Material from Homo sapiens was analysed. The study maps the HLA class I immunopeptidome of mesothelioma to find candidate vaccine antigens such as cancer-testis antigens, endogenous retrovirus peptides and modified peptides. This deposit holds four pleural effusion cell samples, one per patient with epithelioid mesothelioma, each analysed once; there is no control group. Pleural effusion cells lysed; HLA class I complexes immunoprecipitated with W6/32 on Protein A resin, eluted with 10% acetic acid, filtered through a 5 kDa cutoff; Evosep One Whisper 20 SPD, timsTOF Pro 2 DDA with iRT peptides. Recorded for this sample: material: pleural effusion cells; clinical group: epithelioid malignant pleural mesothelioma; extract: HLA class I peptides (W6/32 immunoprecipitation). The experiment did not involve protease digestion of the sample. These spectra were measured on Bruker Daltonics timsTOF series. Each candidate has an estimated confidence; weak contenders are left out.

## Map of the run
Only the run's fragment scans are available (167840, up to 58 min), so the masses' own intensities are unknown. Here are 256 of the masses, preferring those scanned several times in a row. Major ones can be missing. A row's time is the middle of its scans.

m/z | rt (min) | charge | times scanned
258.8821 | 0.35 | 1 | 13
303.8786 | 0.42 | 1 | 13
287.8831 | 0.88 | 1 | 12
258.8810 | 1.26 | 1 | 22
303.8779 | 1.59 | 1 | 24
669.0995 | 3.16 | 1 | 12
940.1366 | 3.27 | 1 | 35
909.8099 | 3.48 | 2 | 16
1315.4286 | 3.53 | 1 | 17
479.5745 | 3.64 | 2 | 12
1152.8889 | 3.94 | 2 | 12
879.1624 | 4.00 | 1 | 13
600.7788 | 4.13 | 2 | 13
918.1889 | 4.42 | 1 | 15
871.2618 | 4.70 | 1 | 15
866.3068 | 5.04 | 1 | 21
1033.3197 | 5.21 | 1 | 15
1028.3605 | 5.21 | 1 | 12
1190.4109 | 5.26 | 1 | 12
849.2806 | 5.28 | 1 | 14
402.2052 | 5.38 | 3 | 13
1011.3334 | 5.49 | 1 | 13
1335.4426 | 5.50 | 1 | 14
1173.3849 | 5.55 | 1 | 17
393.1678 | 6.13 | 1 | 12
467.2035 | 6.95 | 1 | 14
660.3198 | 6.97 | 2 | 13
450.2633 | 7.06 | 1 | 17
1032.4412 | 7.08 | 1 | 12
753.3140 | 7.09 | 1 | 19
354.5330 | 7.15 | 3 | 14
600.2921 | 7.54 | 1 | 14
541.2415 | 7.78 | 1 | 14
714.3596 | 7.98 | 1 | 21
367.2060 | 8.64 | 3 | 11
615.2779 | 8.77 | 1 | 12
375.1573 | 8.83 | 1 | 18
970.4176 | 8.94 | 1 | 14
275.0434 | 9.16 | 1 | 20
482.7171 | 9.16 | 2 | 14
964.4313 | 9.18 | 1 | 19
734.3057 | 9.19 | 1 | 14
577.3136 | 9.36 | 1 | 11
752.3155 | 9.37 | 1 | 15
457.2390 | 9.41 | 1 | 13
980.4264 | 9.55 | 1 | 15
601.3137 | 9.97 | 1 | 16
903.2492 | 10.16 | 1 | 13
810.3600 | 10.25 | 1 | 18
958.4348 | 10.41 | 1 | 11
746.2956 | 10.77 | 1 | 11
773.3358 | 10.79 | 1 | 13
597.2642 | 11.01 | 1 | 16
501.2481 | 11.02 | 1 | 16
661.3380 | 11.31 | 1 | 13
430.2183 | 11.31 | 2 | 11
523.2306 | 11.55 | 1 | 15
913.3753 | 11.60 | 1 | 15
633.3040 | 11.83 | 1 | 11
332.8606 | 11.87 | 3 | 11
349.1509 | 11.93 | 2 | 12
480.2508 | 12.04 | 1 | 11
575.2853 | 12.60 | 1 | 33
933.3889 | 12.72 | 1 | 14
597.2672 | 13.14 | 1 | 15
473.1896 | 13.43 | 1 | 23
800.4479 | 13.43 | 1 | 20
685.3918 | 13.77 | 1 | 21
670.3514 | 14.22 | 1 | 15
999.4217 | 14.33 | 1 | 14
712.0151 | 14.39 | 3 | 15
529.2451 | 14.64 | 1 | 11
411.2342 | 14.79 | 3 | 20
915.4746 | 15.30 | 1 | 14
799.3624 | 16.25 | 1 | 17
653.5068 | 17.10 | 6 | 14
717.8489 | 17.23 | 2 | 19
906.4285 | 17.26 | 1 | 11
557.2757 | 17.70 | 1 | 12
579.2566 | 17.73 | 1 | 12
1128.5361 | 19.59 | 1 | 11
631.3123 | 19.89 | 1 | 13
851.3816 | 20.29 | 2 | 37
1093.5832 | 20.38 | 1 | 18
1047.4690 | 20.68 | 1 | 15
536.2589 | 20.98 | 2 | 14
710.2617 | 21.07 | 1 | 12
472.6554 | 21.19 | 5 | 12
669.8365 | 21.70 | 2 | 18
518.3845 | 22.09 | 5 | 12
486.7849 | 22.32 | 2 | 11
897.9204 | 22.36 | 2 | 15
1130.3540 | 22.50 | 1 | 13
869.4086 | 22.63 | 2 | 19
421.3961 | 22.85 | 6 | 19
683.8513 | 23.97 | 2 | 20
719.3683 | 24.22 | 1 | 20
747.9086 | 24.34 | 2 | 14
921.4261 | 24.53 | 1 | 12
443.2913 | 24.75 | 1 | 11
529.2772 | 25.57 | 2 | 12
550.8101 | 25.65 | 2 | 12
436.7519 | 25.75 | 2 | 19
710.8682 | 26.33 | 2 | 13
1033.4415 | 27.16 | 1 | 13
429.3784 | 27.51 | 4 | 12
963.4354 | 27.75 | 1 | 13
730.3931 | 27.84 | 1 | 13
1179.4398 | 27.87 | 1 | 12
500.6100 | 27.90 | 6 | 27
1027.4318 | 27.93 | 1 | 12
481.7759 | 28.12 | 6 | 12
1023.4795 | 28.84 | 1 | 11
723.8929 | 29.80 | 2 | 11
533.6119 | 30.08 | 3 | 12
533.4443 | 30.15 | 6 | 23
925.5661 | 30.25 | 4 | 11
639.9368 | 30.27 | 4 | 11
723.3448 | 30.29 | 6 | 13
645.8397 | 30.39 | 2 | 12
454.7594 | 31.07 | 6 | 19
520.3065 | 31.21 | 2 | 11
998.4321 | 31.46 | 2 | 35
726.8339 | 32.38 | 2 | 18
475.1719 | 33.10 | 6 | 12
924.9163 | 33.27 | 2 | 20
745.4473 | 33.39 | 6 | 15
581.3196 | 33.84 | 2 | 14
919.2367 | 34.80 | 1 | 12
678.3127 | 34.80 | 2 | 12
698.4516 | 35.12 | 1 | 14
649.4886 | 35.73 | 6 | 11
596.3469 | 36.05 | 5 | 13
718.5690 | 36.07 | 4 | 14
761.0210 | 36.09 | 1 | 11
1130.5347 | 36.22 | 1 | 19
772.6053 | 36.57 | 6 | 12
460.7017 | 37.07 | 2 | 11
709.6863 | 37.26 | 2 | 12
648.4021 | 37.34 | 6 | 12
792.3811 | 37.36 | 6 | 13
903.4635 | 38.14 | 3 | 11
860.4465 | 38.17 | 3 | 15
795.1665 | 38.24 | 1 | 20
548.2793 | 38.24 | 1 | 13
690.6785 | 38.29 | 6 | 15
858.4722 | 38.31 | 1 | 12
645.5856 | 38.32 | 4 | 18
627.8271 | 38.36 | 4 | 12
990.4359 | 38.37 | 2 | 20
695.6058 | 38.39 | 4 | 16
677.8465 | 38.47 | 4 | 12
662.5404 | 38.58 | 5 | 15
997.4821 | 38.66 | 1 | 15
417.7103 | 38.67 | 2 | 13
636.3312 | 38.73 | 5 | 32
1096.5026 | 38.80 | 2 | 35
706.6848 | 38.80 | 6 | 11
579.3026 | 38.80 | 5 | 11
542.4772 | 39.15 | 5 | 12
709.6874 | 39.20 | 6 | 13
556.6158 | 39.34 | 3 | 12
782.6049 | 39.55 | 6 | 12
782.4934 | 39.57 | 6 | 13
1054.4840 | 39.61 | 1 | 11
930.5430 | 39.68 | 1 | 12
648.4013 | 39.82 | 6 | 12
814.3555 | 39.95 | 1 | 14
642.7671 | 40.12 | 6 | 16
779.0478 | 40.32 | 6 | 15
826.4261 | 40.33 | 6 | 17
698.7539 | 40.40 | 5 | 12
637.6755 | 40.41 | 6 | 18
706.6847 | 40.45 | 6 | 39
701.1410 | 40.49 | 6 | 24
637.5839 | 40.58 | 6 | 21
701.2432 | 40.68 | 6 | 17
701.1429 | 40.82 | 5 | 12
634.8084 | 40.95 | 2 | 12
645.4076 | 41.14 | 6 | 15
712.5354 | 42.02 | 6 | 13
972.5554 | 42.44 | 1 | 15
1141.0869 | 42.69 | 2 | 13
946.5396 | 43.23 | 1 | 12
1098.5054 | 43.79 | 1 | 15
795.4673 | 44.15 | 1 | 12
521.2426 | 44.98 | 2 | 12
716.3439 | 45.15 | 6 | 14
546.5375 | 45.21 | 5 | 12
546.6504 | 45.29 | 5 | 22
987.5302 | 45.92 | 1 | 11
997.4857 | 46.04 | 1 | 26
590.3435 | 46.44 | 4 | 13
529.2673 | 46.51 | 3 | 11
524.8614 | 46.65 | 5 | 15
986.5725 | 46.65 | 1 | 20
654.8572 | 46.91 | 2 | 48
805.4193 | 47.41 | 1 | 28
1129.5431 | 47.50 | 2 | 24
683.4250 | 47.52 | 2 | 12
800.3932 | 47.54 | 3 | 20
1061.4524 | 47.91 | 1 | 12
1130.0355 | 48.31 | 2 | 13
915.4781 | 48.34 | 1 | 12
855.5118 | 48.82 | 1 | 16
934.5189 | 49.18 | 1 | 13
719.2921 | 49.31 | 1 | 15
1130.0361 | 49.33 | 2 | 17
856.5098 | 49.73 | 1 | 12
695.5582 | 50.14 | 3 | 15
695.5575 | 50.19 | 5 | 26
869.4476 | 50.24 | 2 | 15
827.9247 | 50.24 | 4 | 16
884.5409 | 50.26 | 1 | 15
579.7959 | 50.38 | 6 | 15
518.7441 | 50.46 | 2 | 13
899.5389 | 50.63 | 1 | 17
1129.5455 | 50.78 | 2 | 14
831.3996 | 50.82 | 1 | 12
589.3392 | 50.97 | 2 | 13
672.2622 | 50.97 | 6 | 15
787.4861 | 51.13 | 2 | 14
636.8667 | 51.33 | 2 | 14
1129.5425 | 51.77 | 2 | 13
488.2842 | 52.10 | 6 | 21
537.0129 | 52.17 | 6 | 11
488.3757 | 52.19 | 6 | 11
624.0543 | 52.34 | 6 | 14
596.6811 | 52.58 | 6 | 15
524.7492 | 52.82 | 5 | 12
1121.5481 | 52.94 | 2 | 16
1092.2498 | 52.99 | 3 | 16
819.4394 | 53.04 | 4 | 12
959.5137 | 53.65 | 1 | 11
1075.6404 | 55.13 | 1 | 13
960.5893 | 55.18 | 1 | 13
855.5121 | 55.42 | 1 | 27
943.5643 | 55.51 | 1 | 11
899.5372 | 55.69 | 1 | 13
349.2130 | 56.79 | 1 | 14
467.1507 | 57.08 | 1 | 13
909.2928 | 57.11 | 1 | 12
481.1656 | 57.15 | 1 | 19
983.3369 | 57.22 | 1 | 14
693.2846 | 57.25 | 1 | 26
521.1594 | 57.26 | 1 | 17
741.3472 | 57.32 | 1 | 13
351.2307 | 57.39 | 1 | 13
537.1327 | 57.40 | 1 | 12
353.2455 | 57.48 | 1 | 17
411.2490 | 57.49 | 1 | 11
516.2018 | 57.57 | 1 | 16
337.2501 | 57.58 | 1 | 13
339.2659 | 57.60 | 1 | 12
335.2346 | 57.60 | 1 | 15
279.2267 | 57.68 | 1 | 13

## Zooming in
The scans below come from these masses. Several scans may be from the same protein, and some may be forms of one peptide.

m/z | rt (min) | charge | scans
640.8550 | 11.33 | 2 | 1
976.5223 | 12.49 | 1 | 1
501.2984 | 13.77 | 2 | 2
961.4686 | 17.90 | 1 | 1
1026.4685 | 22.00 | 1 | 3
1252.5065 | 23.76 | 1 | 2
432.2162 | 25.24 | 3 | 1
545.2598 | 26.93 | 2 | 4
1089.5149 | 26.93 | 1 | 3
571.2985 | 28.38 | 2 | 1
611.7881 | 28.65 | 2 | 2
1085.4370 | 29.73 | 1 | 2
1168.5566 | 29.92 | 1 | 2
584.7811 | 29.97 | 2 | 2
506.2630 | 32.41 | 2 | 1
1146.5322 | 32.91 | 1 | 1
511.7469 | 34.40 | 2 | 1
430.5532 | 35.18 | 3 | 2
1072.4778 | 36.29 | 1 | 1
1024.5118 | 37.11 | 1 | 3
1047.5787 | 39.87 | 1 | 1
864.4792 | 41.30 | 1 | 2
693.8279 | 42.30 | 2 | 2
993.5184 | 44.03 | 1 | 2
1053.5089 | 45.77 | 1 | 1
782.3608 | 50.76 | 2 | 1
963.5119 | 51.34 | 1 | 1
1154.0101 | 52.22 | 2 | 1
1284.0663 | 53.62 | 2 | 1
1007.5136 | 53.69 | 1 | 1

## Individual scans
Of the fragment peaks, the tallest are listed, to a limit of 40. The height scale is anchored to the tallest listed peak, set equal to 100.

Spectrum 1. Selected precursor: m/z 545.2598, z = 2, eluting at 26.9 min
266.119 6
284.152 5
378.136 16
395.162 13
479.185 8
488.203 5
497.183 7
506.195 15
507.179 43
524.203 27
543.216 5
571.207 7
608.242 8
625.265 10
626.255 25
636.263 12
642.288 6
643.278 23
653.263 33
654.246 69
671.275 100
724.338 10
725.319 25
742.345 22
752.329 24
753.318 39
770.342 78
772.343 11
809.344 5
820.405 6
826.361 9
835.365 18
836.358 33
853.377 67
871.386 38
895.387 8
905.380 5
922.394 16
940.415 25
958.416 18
Ions assigned:
ion	m/z
b2 +QH	266.119
b3 +E	395.162
b4 +E	524.203
b5 +F	671.275
b6 +V	770.342
b7 +T	871.386
b8 +S	958.416
b3-NH3	378.136
b4-H2O	506.195
b4-NH3	507.179
b5-H2O	653.263
b5-NH3	654.246
b6-H2O	752.329
b6-NH3	753.318
b7-H2O	853.377
b8-H2O	940.415
a5	643.278
a6	742.345
internal-HEEF	543.216
Putative IDs:
1. QHEEFVTSL (confident)
Source protein: Calcium homeostasis endoplasmic reticulum protein (CHERP, Q8IWX8)

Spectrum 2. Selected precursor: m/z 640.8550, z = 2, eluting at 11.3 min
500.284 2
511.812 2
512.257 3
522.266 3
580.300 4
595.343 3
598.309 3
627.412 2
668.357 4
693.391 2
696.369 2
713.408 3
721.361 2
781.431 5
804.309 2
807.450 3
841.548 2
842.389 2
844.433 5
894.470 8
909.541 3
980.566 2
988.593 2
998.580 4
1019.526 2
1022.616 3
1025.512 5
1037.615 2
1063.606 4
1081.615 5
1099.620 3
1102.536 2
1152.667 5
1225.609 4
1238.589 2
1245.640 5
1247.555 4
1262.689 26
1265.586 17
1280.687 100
Ions assigned:
ion	m/z
y5	668.357
y6 +L	781.431
y7 +K	909.541
y8 +L	1022.616
y8(2+)	511.812
b8	998.580
b9 +T	1099.620
b5-H2O	595.343
b8-H2O	980.566
b9-H2O	1081.615
p	1280.687
Putative IDs:
1. EELKLKEKTY (confident)
Source protein: Phosphatidylinositol-3,5-bisphosphate 3-phosphatase MTMR6 (MTMR6, Q9Y217)

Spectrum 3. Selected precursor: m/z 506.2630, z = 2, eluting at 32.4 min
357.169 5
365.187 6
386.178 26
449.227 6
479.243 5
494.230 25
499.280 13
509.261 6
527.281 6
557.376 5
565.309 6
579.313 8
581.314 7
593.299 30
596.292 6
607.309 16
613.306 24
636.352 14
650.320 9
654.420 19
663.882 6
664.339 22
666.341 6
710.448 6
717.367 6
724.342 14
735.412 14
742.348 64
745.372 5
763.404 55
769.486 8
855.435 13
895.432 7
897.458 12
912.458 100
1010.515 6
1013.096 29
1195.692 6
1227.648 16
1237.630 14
Ions assigned:
ion	m/z
y3 +HVM	386.178
y5 +NI	613.306
y6 +E	742.348
y7 +I	855.435
y8 +G	912.458
b7	763.404
y5-NH3	596.292
y6-H2O	724.342
y8-NH3	895.432
a7	735.412
internal-IEN	357.169
internal-NIH	365.187
internal-ENIH	494.230
Putative IDs:
1. VGIENIHVM (confident)
Source protein: Phosphatidylinositol-3,5-bisphosphate 3-phosphatase MTMR6 (MTMR6, Q9Y217)

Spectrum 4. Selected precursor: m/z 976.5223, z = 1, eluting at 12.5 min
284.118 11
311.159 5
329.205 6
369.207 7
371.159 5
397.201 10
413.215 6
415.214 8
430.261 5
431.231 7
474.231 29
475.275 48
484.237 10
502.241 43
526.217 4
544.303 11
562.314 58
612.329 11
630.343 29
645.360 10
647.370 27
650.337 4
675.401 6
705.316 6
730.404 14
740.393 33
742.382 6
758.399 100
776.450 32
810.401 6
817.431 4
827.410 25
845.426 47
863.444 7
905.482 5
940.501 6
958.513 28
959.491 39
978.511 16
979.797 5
Ions assigned:
ion	m/z
y4	475.275
y5 +S	562.314
y6 +L	675.401
y7 +T	776.450
y8 +E	905.482
b4	415.214
b5 +S	502.241
b6 +K	630.343
b7 +Q	758.399
b8 +S	845.426
y5-H2O	544.303
b4-H2O	397.201
b5-H2O	484.237
b6-H2O	612.329
b7-H2O	740.393
b8-H2O	827.410
a7	730.404
a8	817.431
p-H2O	958.513
p-NH3	959.491
internal-TLSK	430.261
Putative IDs:
1. AETLSKQSI (confident)
Source protein: NADPH oxidase 2 (CYBB, P04839)

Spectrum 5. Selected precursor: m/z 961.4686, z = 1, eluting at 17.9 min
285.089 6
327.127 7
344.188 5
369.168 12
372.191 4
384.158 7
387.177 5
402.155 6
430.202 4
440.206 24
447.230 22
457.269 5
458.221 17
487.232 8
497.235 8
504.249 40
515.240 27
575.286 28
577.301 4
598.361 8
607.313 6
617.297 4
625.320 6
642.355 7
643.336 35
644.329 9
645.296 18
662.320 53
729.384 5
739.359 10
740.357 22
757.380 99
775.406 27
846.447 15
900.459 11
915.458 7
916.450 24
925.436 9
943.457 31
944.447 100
Ions assigned:
ion	m/z
y3 +KNW	447.230
y4 +G	504.249
y5 +A	575.286
y6 +S	662.320
y7 +I	775.406
y8 +A	846.447
b4	387.177
b5 +A	458.221
b6 +G	515.240
b7 +K	643.336
b8 +N	757.380
y4-NH3	487.232
y6-NH3	645.296
b4-H2O	369.168
b5-H2O	440.206
b6-H2O	497.235
b7-H2O	625.320
b8-H2O	739.359
b8-NH3	740.357
a8	729.384
p-H2O	943.457
p-NH3	944.447
internal-SAGK	344.188
b7 iso1	644.329
Putative IDs:
1. DAISAGKNW (confident)
Source protein: Calcium homeostasis endoplasmic reticulum protein (CHERP, Q8IWX8)

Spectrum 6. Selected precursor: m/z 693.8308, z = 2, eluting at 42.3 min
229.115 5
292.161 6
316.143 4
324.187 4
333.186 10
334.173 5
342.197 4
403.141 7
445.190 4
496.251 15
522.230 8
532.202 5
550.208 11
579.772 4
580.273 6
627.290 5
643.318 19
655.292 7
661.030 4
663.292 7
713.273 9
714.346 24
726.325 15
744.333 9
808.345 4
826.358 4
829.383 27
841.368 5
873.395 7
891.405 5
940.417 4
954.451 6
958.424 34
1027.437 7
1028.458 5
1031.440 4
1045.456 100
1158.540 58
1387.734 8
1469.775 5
Ions assigned:
ion	m/z
y2 +KW	333.186
y3 +Y	496.251
y4 +F	643.318
y5 +A	714.346
y6 +D	829.383
y7 +E	958.424
y8 +S	1045.456
y9 +I	1158.540
y9(2+)	579.772
b2 +EV	229.115
b3 +I	342.197
b7	744.333
b8 +F	891.405
y7-H2O	940.417
y8-H2O	1027.437
b3-H2O	324.187
b6-H2O	655.292
b7-H2O	726.325
b8-H2O	873.395
internal-YK	292.161
internal-SEDA	403.141
internal-ISED	445.190
Putative IDs:
1. EVISEDAFYKW (confident)
Source protein: Eukaryotic translation initiation factor 4 gamma 3 (EIF4G3, O43432)

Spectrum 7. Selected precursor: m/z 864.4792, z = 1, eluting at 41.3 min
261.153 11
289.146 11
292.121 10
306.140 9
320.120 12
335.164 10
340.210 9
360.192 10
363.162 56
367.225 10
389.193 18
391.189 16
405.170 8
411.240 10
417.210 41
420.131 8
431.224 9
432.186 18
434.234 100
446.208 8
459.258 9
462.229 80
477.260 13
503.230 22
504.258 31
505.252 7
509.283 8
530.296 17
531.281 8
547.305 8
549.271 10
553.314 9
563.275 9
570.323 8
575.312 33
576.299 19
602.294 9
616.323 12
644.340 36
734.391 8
Ions assigned:
ion	m/z
b3 +AYA	306.140
b4 +G	363.162
b5 +V	462.229
b6 +I	575.312
b7-H2O	644.340
a5	434.234
Putative IDs:
1. AYAGVISAL (probable)
Source protein: BRCA2-interacting transcriptional repressor EMSY (EMSY, Q7Z589)

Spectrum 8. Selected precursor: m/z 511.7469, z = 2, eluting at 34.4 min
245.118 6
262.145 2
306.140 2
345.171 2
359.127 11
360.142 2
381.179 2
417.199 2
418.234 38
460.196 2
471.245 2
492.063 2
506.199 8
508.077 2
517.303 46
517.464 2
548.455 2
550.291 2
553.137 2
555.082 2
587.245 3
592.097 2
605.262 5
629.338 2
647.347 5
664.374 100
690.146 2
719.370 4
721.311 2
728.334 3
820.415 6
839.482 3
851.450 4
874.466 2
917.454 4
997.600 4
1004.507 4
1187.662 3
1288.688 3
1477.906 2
Ions assigned:
ion	m/z
y2 +SR	262.145
y4 +GV	418.234
y5 +V	517.303
y6 +F	664.374
b3 +DGW	359.127
b4 +F	506.199
b5 +V	605.262
y2-NH3	245.118
y6-NH3	647.347
y7-NH3(2+)	417.199
b5-H2O	587.245
Putative IDs:
1. DGWFVGVSR (probable)
Source protein: Vinexin (SORBS3, O60504)

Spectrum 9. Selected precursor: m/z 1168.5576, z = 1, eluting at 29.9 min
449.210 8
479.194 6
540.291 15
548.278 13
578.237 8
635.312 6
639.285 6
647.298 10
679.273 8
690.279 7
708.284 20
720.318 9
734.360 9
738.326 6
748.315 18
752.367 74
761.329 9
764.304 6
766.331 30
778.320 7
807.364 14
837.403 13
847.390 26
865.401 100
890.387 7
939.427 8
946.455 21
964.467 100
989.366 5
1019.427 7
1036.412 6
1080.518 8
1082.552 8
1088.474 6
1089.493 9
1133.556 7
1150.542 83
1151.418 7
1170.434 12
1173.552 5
Ions assigned:
ion	m/z
y4	540.291
y6 +PD	752.367
b7	766.331
b8 +V	865.401
b9 +V	964.467
y6-H2O	734.360
b7-H2O	748.315
b8-H2O	847.390
b9-H2O	946.455
a7	738.326
a8	837.403
p-H2O	1150.542
internal-VPDH	449.210
internal-PDHVV	548.278
Putative IDs:
1. ETSVPDHVVW (confident)
Source protein: Interferon-induced transmembrane protein 3 (IFITM3, Q01628) (or a close relative)

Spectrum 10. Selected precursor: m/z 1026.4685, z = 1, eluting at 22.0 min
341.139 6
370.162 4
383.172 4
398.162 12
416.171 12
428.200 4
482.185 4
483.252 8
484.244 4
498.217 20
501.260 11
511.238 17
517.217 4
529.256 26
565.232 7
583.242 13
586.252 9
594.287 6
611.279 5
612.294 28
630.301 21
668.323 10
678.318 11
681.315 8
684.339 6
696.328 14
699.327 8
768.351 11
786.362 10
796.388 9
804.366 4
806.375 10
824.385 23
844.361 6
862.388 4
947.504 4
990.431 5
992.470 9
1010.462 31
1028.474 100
Ions assigned:
ion	m/z
y5	498.217
y7 +GI	668.323
y8 +Q	796.388
b4	416.171
b5 +I	529.256
b6 +T	630.301
b8 +SS	804.366
b5-H2O	511.238
b6-H2O	612.294
b7-H2O	699.327
b8-H2O	786.362
b9-NH3	844.361
a5	501.260
Putative IDs:
1. ETQGITSSGF (confident)
Source protein: Protection of telomeres protein 1 (POT1, Q9NUX5)

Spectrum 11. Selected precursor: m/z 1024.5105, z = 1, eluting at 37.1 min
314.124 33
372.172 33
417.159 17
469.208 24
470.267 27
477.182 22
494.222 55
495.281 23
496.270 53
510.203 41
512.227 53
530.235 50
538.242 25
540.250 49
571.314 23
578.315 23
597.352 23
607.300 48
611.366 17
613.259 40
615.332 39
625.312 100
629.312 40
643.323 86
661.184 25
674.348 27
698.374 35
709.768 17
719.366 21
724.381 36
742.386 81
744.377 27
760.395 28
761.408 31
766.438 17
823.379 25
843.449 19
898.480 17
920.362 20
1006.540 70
Ions assigned:
ion	m/z
y4	495.281
y7 +LGT	766.438
b3 +EEL	372.172
b5 +GT	530.235
b6 +L	643.323
b7 +V	742.386
b8 +T	843.449
y5-H2O	578.315
b5-H2O	512.227
b6-H2O	625.312
b7-H2O	724.381
a6	615.332
p-H2O	1006.540
Putative IDs:
1. EELGTLVTY (confident)
Source protein: Probable phospholipid-transporting ATPase IM (ATP8B4, Q8TF62)

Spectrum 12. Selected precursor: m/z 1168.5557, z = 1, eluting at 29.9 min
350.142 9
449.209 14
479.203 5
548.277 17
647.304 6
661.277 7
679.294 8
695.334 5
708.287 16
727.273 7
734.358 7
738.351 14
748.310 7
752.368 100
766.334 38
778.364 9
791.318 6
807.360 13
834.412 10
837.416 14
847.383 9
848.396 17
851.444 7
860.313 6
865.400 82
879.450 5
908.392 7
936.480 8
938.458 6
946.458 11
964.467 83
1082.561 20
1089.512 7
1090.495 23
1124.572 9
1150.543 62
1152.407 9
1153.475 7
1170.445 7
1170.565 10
Same precursor as scan 9 and at about the same time. Shared peaks include that scan's b7, b8, b9 and y6.
Ions assigned:
ion	m/z
y6	752.368
y7 +V	851.444
y8 +S	938.458
b7	766.334
b8 +V	865.400
b9 +V	964.467
y6-H2O	734.358
b8-H2O	847.383
b9-H2O	946.458
a8	837.416
a9	936.480
p-H2O	1150.543
internal-PDH	350.142
internal-VPDH	449.209
internal-PDHVV	548.277
Putative IDs:
1. ETSVPDHVVW (confident)
Source protein: Interferon-induced transmembrane protein 3 (IFITM3, Q01628) (or a close relative)

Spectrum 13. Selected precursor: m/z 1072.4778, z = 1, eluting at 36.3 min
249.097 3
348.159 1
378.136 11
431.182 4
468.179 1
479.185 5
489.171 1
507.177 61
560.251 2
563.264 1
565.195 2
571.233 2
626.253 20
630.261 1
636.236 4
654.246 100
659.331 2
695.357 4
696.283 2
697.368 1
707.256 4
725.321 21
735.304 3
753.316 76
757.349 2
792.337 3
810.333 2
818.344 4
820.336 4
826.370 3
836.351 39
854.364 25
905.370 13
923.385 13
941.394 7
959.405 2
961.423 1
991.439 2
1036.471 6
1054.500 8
Against scan 1, the neutral mass is about 17.03 Da lighter. Moved by the same mass: scan 1's b3 to 378.136, b4 to 507.177, b5 to 654.246, b6 to 753.316, b7 to 854.364.
Ions assigned:
ion	m/z
y6	695.357
b2 +[Gln->pyro-Glu]-QH	249.097
b3 +E	378.136
b4 +E	507.177
b5 +F	654.246
b6 +V	753.316
b7 +T	854.364
b8 +S	941.394
b4-H2O	489.171
b5-H2O	636.236
b6-H2O	735.304
b7-H2O	836.351
b8-H2O	923.385
a4	479.185
a5	626.253
a6	725.321
a7	826.370
Putative IDs:
1. [Gln->pyro-Glu]-QHEEFVTSL (confident)
Source protein: Calcium homeostasis endoplasmic reticulum protein (CHERP, Q8IWX8)

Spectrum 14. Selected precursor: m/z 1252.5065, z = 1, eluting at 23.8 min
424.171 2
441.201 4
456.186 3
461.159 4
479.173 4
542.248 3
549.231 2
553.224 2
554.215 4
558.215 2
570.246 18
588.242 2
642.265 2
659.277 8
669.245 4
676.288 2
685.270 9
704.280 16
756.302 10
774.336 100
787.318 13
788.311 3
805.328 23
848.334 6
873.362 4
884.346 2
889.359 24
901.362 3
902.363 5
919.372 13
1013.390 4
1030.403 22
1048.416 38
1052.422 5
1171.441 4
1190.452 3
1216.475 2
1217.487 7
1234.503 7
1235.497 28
Ions assigned:
ion	m/z
y4	549.231
y6 +PQ	774.336
y7 +D	889.359
y8 +Y	1052.422
b4	479.173
b6 +PQ	704.280
b7 +T	805.328
b8 +N	919.372
b9 +E	1048.416
y5-H2O	659.277
b5-H2O	558.215
b7-H2O	787.318
b7-NH3	788.311
b8-H2O	901.362
b9-H2O	1030.403
a6	676.288
internal-PQTN	441.201
internal-PQTNE	570.246
Putative IDs:
1. EAYDPQTNEW (confident)
Source protein: Kelch-like protein 5 (KLHL5, Q96PQ7)

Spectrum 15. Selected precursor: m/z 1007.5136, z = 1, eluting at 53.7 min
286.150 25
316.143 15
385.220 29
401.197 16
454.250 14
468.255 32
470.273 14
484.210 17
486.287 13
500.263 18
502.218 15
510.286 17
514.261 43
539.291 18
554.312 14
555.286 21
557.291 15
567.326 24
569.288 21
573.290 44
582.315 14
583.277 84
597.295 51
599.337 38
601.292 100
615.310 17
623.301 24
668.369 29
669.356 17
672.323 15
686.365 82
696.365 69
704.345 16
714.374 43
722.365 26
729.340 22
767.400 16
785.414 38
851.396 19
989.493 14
Ions assigned:
ion	m/z
y6	623.301
y7 +V	722.365
b2 +WV	286.150
b3 +V	385.220
b4 +E	514.261
b5 +S	601.292
b6 +I	714.374
b7 +A	785.414
b5-H2O	583.277
b6-H2O	696.365
b7-H2O	767.400
a5	573.290
p-H2O	989.493
internal-VES	316.143
internal-ESIA	401.197
Putative IDs:
1. WVVESIAGF (confident)
Source protein: Cilia- and flagella-associated protein 36 (CFAP36, Q96G28)

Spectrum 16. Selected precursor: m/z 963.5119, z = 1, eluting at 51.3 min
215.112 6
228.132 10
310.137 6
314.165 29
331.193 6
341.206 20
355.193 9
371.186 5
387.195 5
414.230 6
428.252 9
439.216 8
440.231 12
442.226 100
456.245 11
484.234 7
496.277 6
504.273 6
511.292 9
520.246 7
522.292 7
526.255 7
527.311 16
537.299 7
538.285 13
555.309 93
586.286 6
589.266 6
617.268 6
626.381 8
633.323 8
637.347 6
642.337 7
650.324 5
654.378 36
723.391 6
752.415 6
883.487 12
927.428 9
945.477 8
Ions assigned:
ion	m/z
y3 +SGF	310.137
y5 +IV	522.292
b3 +DVV	314.165
b4 +Q	442.226
b5 +I	555.309
b6 +V	654.378
y5-H2O	504.273
y6-NH3	633.323
b5-H2O	537.299
b5-NH3	538.285
b6-NH3	637.347
b7-H2O	723.391
a4	414.230
a5	527.311
a6	626.381
internal-VQ	228.132
internal-QIVS	428.252
Putative IDs:
1. DVVQIVSGF (confident)
Source protein: Protein FAM171A1 (FAM171A1, Q5VUB5)

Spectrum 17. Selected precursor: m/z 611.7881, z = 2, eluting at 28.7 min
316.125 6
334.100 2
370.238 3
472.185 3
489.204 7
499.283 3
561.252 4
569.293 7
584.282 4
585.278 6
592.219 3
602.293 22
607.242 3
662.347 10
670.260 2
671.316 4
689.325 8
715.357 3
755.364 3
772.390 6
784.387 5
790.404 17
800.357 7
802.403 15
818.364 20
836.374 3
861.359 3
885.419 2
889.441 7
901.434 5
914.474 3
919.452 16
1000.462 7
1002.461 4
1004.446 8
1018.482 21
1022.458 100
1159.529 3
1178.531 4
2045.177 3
Ions assigned:
ion	m/z
y5	662.347
y6 +Q	790.404
y7 +E	919.452
y8 +C	1022.458
b6	689.325
b7 +I	802.403
b8 +S	889.441
b9 +E	1018.482
y2-H2O	316.125
y6-H2O	772.390
y7-H2O	901.434
y8-H2O	1004.446
b6-H2O	671.316
b9-H2O	1000.462
internal-QKI	370.238
internal-CEQK	489.204
internal-EQKI	499.283
Putative IDs:
1. TVCEQKISEW (confident)
Source protein: NADPH oxidase 2 (CYBB, P04839)

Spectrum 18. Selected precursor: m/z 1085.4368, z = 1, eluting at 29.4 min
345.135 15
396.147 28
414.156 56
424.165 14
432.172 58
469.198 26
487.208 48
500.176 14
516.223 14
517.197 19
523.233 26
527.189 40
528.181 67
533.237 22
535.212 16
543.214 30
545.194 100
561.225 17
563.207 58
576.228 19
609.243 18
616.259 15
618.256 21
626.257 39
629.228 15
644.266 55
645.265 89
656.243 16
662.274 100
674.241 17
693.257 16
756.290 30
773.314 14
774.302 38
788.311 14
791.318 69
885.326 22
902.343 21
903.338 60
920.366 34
Ions assigned:
ion	m/z
y3 +EEF	424.165
y4 +V	523.233
b3 +ETN	345.135
b4 +S	432.172
b5 +M	563.207
b6 +V	662.274
b7 +E	791.318
b8 +E	920.366
b4-H2O	414.156
b5-H2O	545.194
b6-H2O	644.266
b7-H2O	773.314
b7-NH3	774.302
b8-H2O	902.343
b8-NH3	903.338
a5	535.212
Putative IDs:
1. ETNSMVEEF (confident)
Source protein: Exosome complex exonuclease RRP44 (DIS3, Q9Y2L1)

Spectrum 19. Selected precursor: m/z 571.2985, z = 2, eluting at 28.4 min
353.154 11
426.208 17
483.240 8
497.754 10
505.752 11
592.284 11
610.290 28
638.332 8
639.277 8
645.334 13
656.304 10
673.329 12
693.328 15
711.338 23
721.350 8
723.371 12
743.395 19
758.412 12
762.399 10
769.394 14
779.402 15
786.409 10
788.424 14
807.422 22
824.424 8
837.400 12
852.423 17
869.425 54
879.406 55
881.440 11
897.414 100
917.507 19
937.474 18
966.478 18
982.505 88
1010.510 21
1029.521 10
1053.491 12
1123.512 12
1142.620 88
Ions assigned:
ion	m/z
y7	917.507
b3 +SHQ	353.154
b5 +KE	610.290
b6 +T	711.338
b7 +W	897.414
b8(2+) +I	505.752
b5-H2O	592.284
b6-H2O	693.328
b7-H2O	879.406
a7	869.425
Putative IDs:
1. SHQKETWIL (confident)
Source protein: Phosphatidylinositol-3,5-bisphosphate 3-phosphatase MTMR6 (MTMR6, Q9Y217)

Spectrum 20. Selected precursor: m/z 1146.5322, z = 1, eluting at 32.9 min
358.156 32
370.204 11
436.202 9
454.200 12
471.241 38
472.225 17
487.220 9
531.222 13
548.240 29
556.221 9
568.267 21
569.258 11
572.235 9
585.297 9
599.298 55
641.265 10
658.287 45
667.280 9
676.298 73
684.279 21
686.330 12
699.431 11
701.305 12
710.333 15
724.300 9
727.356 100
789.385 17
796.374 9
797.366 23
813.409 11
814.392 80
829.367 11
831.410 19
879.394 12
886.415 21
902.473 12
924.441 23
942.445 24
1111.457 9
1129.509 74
Ions assigned:
ion	m/z
y4	548.240
y5 +Q	676.298
y6 +I	789.385
y7 +L	902.473
b3 +DEL	358.156
b4 +I	471.241
b5 +Q	599.298
b6 +Q	727.356
b7 +S	814.392
b8 +Q	942.445
y4-NH3	531.222
y5-H2O	658.287
b6-NH3	710.333
b7-H2O	796.374
b7-NH3	797.366
b8-H2O	924.441
p-NH3	1129.509
internal-IQQ	370.204
Putative IDs:
1. DELIQQSQW (confident)
Source protein: Calcium homeostasis endoplasmic reticulum protein (CHERP, Q8IWX8)

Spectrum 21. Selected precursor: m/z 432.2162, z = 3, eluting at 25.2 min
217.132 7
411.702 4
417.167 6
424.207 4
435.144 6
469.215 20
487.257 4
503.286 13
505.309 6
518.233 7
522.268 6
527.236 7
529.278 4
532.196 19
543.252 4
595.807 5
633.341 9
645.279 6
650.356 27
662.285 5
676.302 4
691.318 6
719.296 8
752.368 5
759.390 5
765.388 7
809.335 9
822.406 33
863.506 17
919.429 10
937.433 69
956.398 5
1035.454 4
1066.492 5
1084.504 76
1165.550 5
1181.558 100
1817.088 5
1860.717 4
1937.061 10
Ions assigned:
ion	m/z
y4	503.286
y5 +F	650.356
y6 +D	765.388
y7 +G	822.406
y7(2+)	411.702
y8 +D	937.433
y8(2+)	469.215
y9 +F	1084.504
y10 +P	1181.558
b6	645.279
y5-NH3	633.341
y8-H2O	919.429
y9-H2O	1066.492
internal-PFDG	417.167
internal-FDGD	435.144
internal-PFDGD	532.196
Putative IDs:
1. LPFDGDFAREK (confident)
Source protein: Max dimerization protein 4 (MXD4, Q14582)

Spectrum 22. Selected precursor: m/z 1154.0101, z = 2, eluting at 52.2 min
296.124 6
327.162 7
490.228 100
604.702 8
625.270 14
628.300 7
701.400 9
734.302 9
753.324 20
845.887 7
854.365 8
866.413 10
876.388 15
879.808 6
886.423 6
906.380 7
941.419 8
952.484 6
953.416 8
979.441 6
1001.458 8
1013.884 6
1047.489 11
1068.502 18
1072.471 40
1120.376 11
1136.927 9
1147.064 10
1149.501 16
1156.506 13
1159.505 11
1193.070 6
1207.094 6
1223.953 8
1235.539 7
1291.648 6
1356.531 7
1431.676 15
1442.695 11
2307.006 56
Ions assigned:
ion	m/z
y2 +NY	296.124
y4 +PP	490.228
y8	876.388
y10 +PV	1072.471
y11 +S	1159.505
b5	625.270
b6 +Q	753.324
b7 +T	854.365
b8 +F	1001.458
b10 +FS	1235.539
b12 +PV	1431.676
p	2307.006
Putative IDs:
1. [Acetyl]-MNHTVQTFFSPVNSGQPPNY (probable)
Source protein: Interferon-induced transmembrane protein 3 (IFITM3, Q01628) (or a close relative)

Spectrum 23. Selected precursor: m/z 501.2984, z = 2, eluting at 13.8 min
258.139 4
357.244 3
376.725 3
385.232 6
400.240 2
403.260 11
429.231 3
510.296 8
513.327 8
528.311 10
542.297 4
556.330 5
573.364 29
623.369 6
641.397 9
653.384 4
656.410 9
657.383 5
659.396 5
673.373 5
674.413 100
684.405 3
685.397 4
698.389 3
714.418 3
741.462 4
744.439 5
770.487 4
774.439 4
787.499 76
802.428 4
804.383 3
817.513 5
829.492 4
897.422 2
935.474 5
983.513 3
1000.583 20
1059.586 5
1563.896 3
Ions assigned:
ion	m/z
y3 +KQK	403.260
y5 +GL	573.364
y6 +T	674.413
y7 +I	787.499
b4	429.231
y2-NH3	258.139
y5-NH3	556.330
y6-H2O	656.410
y6-NH3	657.383
y7-NH3	770.487
Putative IDs:
1. DVITGLKQK (confident)
Source protein: NADPH oxidase 2 (CYBB, P04839) (or a close relative)

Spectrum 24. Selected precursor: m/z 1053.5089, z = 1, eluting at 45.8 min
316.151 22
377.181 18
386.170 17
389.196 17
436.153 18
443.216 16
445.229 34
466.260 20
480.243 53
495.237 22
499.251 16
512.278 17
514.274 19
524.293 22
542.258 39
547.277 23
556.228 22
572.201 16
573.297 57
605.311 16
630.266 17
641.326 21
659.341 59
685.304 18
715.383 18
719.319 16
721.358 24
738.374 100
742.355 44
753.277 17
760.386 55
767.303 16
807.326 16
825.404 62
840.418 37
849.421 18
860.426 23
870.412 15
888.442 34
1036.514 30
Ions assigned:
ion	m/z
y4	542.258
y5 +V	641.326
y6 +P	738.374
y7 +S	825.404
b3 +EVS	316.151
b5 +PV	512.278
b6 +F	659.341
b7 +T	760.386
b8 +Q	888.442
y3-H2O	377.181
y6-NH3	721.358
b7-H2O	742.355
b8-H2O	870.412
p-NH3	1036.514
internal-PVFTQ	573.297
Putative IDs:
1. EVSPVFTQF (confident)
Source protein: Phosphatidylinositol-3,5-bisphosphate 3-phosphatase MTMR6 (MTMR6, Q9Y217)

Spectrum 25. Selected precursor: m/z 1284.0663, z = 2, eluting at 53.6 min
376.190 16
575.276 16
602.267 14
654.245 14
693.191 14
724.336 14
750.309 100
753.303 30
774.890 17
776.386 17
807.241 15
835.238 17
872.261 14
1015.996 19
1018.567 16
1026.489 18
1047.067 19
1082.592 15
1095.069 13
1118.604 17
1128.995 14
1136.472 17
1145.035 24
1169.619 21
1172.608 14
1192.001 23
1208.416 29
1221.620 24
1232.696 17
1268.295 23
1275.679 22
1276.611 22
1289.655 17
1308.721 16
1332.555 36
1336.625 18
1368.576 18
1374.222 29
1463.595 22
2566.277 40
Ions assigned:
ion	m/z
y6	750.309
y10	1136.472
b11	1332.555
b20(2+)	1145.035
Putative IDs:
1. [Acetyl]-MNHTVQTFFSPVNSGQPPNYEM (possible)
Source protein: Interferon-induced transmembrane protein 3 (IFITM3, Q01628) (or a close relative), if the peptide is right

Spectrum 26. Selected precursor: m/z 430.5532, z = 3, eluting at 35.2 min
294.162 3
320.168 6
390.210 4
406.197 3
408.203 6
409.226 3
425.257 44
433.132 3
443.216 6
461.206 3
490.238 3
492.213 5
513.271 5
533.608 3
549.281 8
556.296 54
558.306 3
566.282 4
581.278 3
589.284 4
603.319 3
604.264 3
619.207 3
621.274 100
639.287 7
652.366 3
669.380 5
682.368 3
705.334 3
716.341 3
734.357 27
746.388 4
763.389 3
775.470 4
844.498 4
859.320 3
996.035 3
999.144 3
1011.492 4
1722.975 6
Ions assigned:
ion	m/z
y3 +HRL	425.257
y4 +M	556.296
y5 +I	669.380
b2 +YR	320.168
b4 +WD	621.274
b5 +I	734.357
b5-H2O	716.341
internal-HR	294.162
Putative IDs:
1. YRWDIMHRL (confident)
Source protein: Protein BEX2 (BEX2, Q9BXY8)

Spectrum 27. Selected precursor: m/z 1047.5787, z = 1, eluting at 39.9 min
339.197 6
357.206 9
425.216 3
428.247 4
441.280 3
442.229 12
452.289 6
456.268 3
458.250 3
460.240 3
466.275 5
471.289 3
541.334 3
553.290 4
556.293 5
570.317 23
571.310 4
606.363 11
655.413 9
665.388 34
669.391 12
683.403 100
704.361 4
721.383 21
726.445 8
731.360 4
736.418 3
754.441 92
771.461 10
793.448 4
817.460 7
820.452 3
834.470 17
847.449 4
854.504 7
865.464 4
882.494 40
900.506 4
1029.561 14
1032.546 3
Ions assigned:
ion	m/z
y5	606.363
y6 +D	721.383
y7 +I	834.470
b4	442.229
b5 +K	570.317
b6 +L	683.403
b7 +A	754.441
b8 +Q	882.494
y6-NH3	704.361
y7-NH3	817.460
b5-NH3	553.290
b6-H2O	665.388
b7-H2O	736.418
b8-NH3	865.464
a6	655.413
a7	726.445
a8	854.504
p-H2O	1029.561
internal-IDK	357.206
internal-DKLA	428.247
internal-KLAQ	441.280
Putative IDs:
1. NVIDKLAQF (confident)
Source protein: Calcium homeostasis endoplasmic reticulum protein (CHERP, Q8IWX8)

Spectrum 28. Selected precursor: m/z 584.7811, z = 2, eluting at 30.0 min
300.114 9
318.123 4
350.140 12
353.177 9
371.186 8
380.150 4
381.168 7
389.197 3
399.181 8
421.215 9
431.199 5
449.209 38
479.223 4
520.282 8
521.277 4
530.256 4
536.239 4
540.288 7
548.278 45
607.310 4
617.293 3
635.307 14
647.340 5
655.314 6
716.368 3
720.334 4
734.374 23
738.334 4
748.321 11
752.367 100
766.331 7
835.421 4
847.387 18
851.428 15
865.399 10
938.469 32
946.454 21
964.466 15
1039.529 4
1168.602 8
The same neutral mass as scan 12, in a different charge state and at about the same time. Shared peaks include that scan's b7, b8, b9, y6, y7 and y8.
Ions assigned:
ion	m/z
y4	540.288
y5 +D	655.314
y6 +P	752.367
y7 +V	851.428
y8 +S	938.469
b3 +ETS	318.123
b7	766.331
b8 +V	865.399
b9 +V	964.466
b3-H2O	300.114
b4-H2O	399.181
b7-H2O	748.321
b8-H2O	847.387
b9-H2O	946.454
a7	738.334
internal-PDH	350.140
internal-VPDH	449.209
internal-PDHVV	548.278
Putative IDs:
1. ETSVPDHVVW (confident)
Source protein: Interferon-induced transmembrane protein 3 (IFITM3, Q01628) (or a close relative)

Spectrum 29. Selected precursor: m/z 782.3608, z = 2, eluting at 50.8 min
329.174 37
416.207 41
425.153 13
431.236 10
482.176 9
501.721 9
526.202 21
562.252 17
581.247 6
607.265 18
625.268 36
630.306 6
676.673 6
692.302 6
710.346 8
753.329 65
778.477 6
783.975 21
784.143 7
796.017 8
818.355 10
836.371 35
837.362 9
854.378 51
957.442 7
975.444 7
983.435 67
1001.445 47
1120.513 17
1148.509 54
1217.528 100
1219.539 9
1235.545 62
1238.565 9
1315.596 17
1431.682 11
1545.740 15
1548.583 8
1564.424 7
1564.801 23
Compared with scan 22, this peptide measures about 743.30 Da lighter. Shared peaks include that scan's b5, b6, b7, b8, b10 and b12. Shifted by that mass: that scan's y10 to 329.174 (y3 here), y11 to 416.207 (y4 here).
Ions assigned:
ion	m/z
y3 +PVN	329.174
y4 +S	416.207
y6 +FF	710.346
b3 +[Acetyl]-MNH	425.153
b4 +T	526.202
b5 +V	625.268
b6 +Q	753.329
b7 +T	854.378
b8 +F	1001.445
b9 +F	1148.509
b10 +S	1235.545
b12 +PV	1431.682
y11-NH3(2+)	630.306
b5-H2O	607.265
b7-H2O	836.371
b7-NH3	837.362
b8-H2O	983.435
b10-H2O	1217.528
a9	1120.513
Putative IDs:
1. [Acetyl]-MNHTVQTFFSPVN (confident)
Source protein: Interferon-induced transmembrane protein 3 (IFITM3, Q01628) (or a close relative)

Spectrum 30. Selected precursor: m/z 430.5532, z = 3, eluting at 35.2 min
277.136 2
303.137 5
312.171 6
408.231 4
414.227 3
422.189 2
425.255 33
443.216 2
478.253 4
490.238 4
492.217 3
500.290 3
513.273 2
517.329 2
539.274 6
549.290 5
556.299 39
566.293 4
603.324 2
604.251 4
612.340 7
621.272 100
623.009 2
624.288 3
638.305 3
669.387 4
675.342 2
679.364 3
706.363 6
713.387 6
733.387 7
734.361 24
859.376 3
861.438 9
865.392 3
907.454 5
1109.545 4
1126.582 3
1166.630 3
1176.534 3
Same precursor as scan 26 and at about the same time. Recurring here: scan 26's b4, b5, y3, y4 and y5.
Ions assigned:
ion	m/z
y3 +HRL	425.255
y4 +M	556.299
y5 +I	669.387
y8 +RWD	1126.582
b4	621.272
b5 +I	734.361
b6 +M	865.392
y3-NH3	408.231
y4-NH3	539.274
y8-NH3	1109.545
b2-NH3	303.137
b4-NH3	604.251
a3	478.253
a5	706.363
Putative IDs:
1. YRWDIMHRL (confident)
Source protein: Protein BEX2 (BEX2, Q9BXY8)

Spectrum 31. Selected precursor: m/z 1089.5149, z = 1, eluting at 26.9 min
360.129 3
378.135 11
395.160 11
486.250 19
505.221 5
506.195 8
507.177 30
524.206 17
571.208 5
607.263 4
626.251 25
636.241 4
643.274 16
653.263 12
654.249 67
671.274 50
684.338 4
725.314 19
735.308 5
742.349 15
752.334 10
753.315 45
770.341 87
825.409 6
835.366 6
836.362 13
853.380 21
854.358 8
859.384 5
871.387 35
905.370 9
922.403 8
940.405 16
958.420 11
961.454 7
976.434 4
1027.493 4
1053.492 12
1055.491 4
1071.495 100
The same neutral mass as scan 1, in a different charge state and at about the same time. The peaks in common include scan 1's b3, b4, b5, b6, b7 and b8.
Ions assigned:
ion	m/z
y8	961.454
b3 +QHE	395.160
b4 +E	524.206
b5 +F	671.274
b6 +V	770.341
b7 +T	871.387
b8 +S	958.420
b4-H2O	506.195
b4-NH3	507.177
b5-H2O	653.263
b5-NH3	654.249
b6-H2O	752.334
b6-NH3	753.315
b7-H2O	853.380
b7-NH3	854.358
b8-H2O	940.405
a5	643.274
a6	742.349
p-H2O	1071.495
internal-EEFV	505.221
Putative IDs:
1. QHEEFVTSL (confident)
Source protein: Calcium homeostasis endoplasmic reticulum protein (CHERP, Q8IWX8)

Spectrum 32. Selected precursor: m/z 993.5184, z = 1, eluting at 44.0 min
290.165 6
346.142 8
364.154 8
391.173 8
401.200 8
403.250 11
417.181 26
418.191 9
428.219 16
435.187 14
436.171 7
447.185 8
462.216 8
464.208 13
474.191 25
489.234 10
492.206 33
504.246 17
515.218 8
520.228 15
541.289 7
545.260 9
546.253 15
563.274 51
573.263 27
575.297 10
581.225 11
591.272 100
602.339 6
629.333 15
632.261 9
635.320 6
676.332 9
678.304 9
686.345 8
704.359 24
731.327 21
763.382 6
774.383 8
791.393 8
Against scan 7, the neutral mass is about 129.04 Da heavier. Moved by the same mass: scan 7's b3 to 435.187 (b4 here), b4 to 492.206 (b5 here), b5 to 591.272 (b6 here), b6 to 704.359 (b7 here).
Ions assigned:
ion	m/z
y3 +SAL	290.165
y4 +I	403.250
b3 +EAY	364.154
b4 +A	435.187
b5 +G	492.206
b6 +V	591.272
b7 +I	704.359
b8 +S	791.393
b5-H2O	474.191
b6-H2O	573.263
b7-H2O	686.345
a5	464.208
a6	563.274
Putative IDs:
1. EAYAGVISAL (confident)
Source protein: BRCA2-interacting transcriptional repressor EMSY (EMSY, Q7Z589)

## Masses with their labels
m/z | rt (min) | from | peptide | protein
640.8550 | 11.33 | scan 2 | EELKLKEKTY | MTMR6
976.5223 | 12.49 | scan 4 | AETLSKQSI | CYBB
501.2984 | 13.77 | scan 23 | DVITGLKQK | CYBB (or a close relative)
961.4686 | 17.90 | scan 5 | DAISAGKNW | CHERP
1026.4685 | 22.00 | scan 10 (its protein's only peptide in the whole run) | ETQGITSSGF | POT1 (rests on one peptide)
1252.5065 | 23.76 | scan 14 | EAYDPQTNEW | KLHL5
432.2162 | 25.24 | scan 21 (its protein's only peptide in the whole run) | LPFDGDFAREK | MXD4 (rests on one peptide)
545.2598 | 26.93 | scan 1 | QHEEFVTSL | CHERP
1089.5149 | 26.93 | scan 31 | QHEEFVTSL | CHERP
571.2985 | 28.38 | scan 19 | SHQKETWIL | MTMR6
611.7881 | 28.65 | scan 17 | TVCEQKISEW | CYBB
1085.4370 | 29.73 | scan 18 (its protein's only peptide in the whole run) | ETNSMVEEF | DIS3 (rests on one peptide)
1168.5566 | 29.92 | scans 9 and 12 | ETSVPDHVVW | IFITM3 (or a close relative)
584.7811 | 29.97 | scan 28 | ETSVPDHVVW | IFITM3 (or a close relative)
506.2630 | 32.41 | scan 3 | VGIENIHVM | MTMR6
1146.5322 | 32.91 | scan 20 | DELIQQSQW | CHERP
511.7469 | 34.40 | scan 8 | DGWFVGVSR | SORBS3
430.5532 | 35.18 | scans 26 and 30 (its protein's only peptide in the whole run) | YRWDIMHRL | BEX2 (rests on one peptide)
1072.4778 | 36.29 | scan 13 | [Gln->pyro-Glu]-QHEEFVTSL | CHERP
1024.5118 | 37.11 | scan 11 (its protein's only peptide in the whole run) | EELGTLVTY | ATP8B4 (rests on one peptide)
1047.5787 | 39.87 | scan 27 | NVIDKLAQF | CHERP
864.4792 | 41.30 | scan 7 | AYAGVISAL | EMSY
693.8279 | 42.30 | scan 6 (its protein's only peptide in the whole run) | EVISEDAFYKW | EIF4G3 (rests on one peptide)
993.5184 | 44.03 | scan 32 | EAYAGVISAL | EMSY
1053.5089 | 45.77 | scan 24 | EVSPVFTQF | MTMR6
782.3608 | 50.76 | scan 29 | [Acetyl]-MNHTVQTFFSPVN | IFITM3 (or a close relative)
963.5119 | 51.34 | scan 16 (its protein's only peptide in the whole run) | DVVQIVSGF | FAM171A1 (rests on one peptide)
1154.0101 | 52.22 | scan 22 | [Acetyl]-MNHTVQTFFSPVNSGQPPNY | IFITM3 (or a close relative)
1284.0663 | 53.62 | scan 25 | [Acetyl]-MNHTVQTFFSPVNSGQPPNYEM (uncertain) | IFITM3 (or a close relative), if the peptide is right
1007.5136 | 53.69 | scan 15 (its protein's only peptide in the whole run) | WVVESIAGF | CFAP36 (rests on one peptide)

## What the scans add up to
- Scans 1, 5, 13, 20, 27 and 31: 4 peptides of Calcium homeostasis endoplasmic reticulum protein (CHERP, Q8IWX8). These scans cover residues 14-22, 106-114, 171-179 and 320-328 of its 916 residues.
- Scans 2, 3, 19 and 24: 4 peptides of Phosphatidylinositol-3,5-bisphosphate 3-phosphatase MTMR6 (MTMR6, Q9Y217). These scans cover residues 41-49, 269-277, 392-400 and 446-455 of its 621 residues.
- Scans 4, 17 and 23: 3 peptides of NADPH oxidase 2 (CYBB, P04839). These scans cover residues 242-251, 500-508 and 543-551 of its 570 residues. 1 of the peptides could also come from a close relative.
- Scans 7 and 32: 2 peptides of BRCA2-interacting transcriptional repressor EMSY (EMSY, Q7Z589). These scans cover residues 26-35 of its 1322 residues.
- Scans 9, 12, 22, 28 and 29: 3 peptides of Interferon-induced transmembrane protein 3 (IFITM3, Q01628). These scans cover residues 1-20 and 51-60 of its 133 residues. Each could also come from a close relative. Scan 25 may belong here too.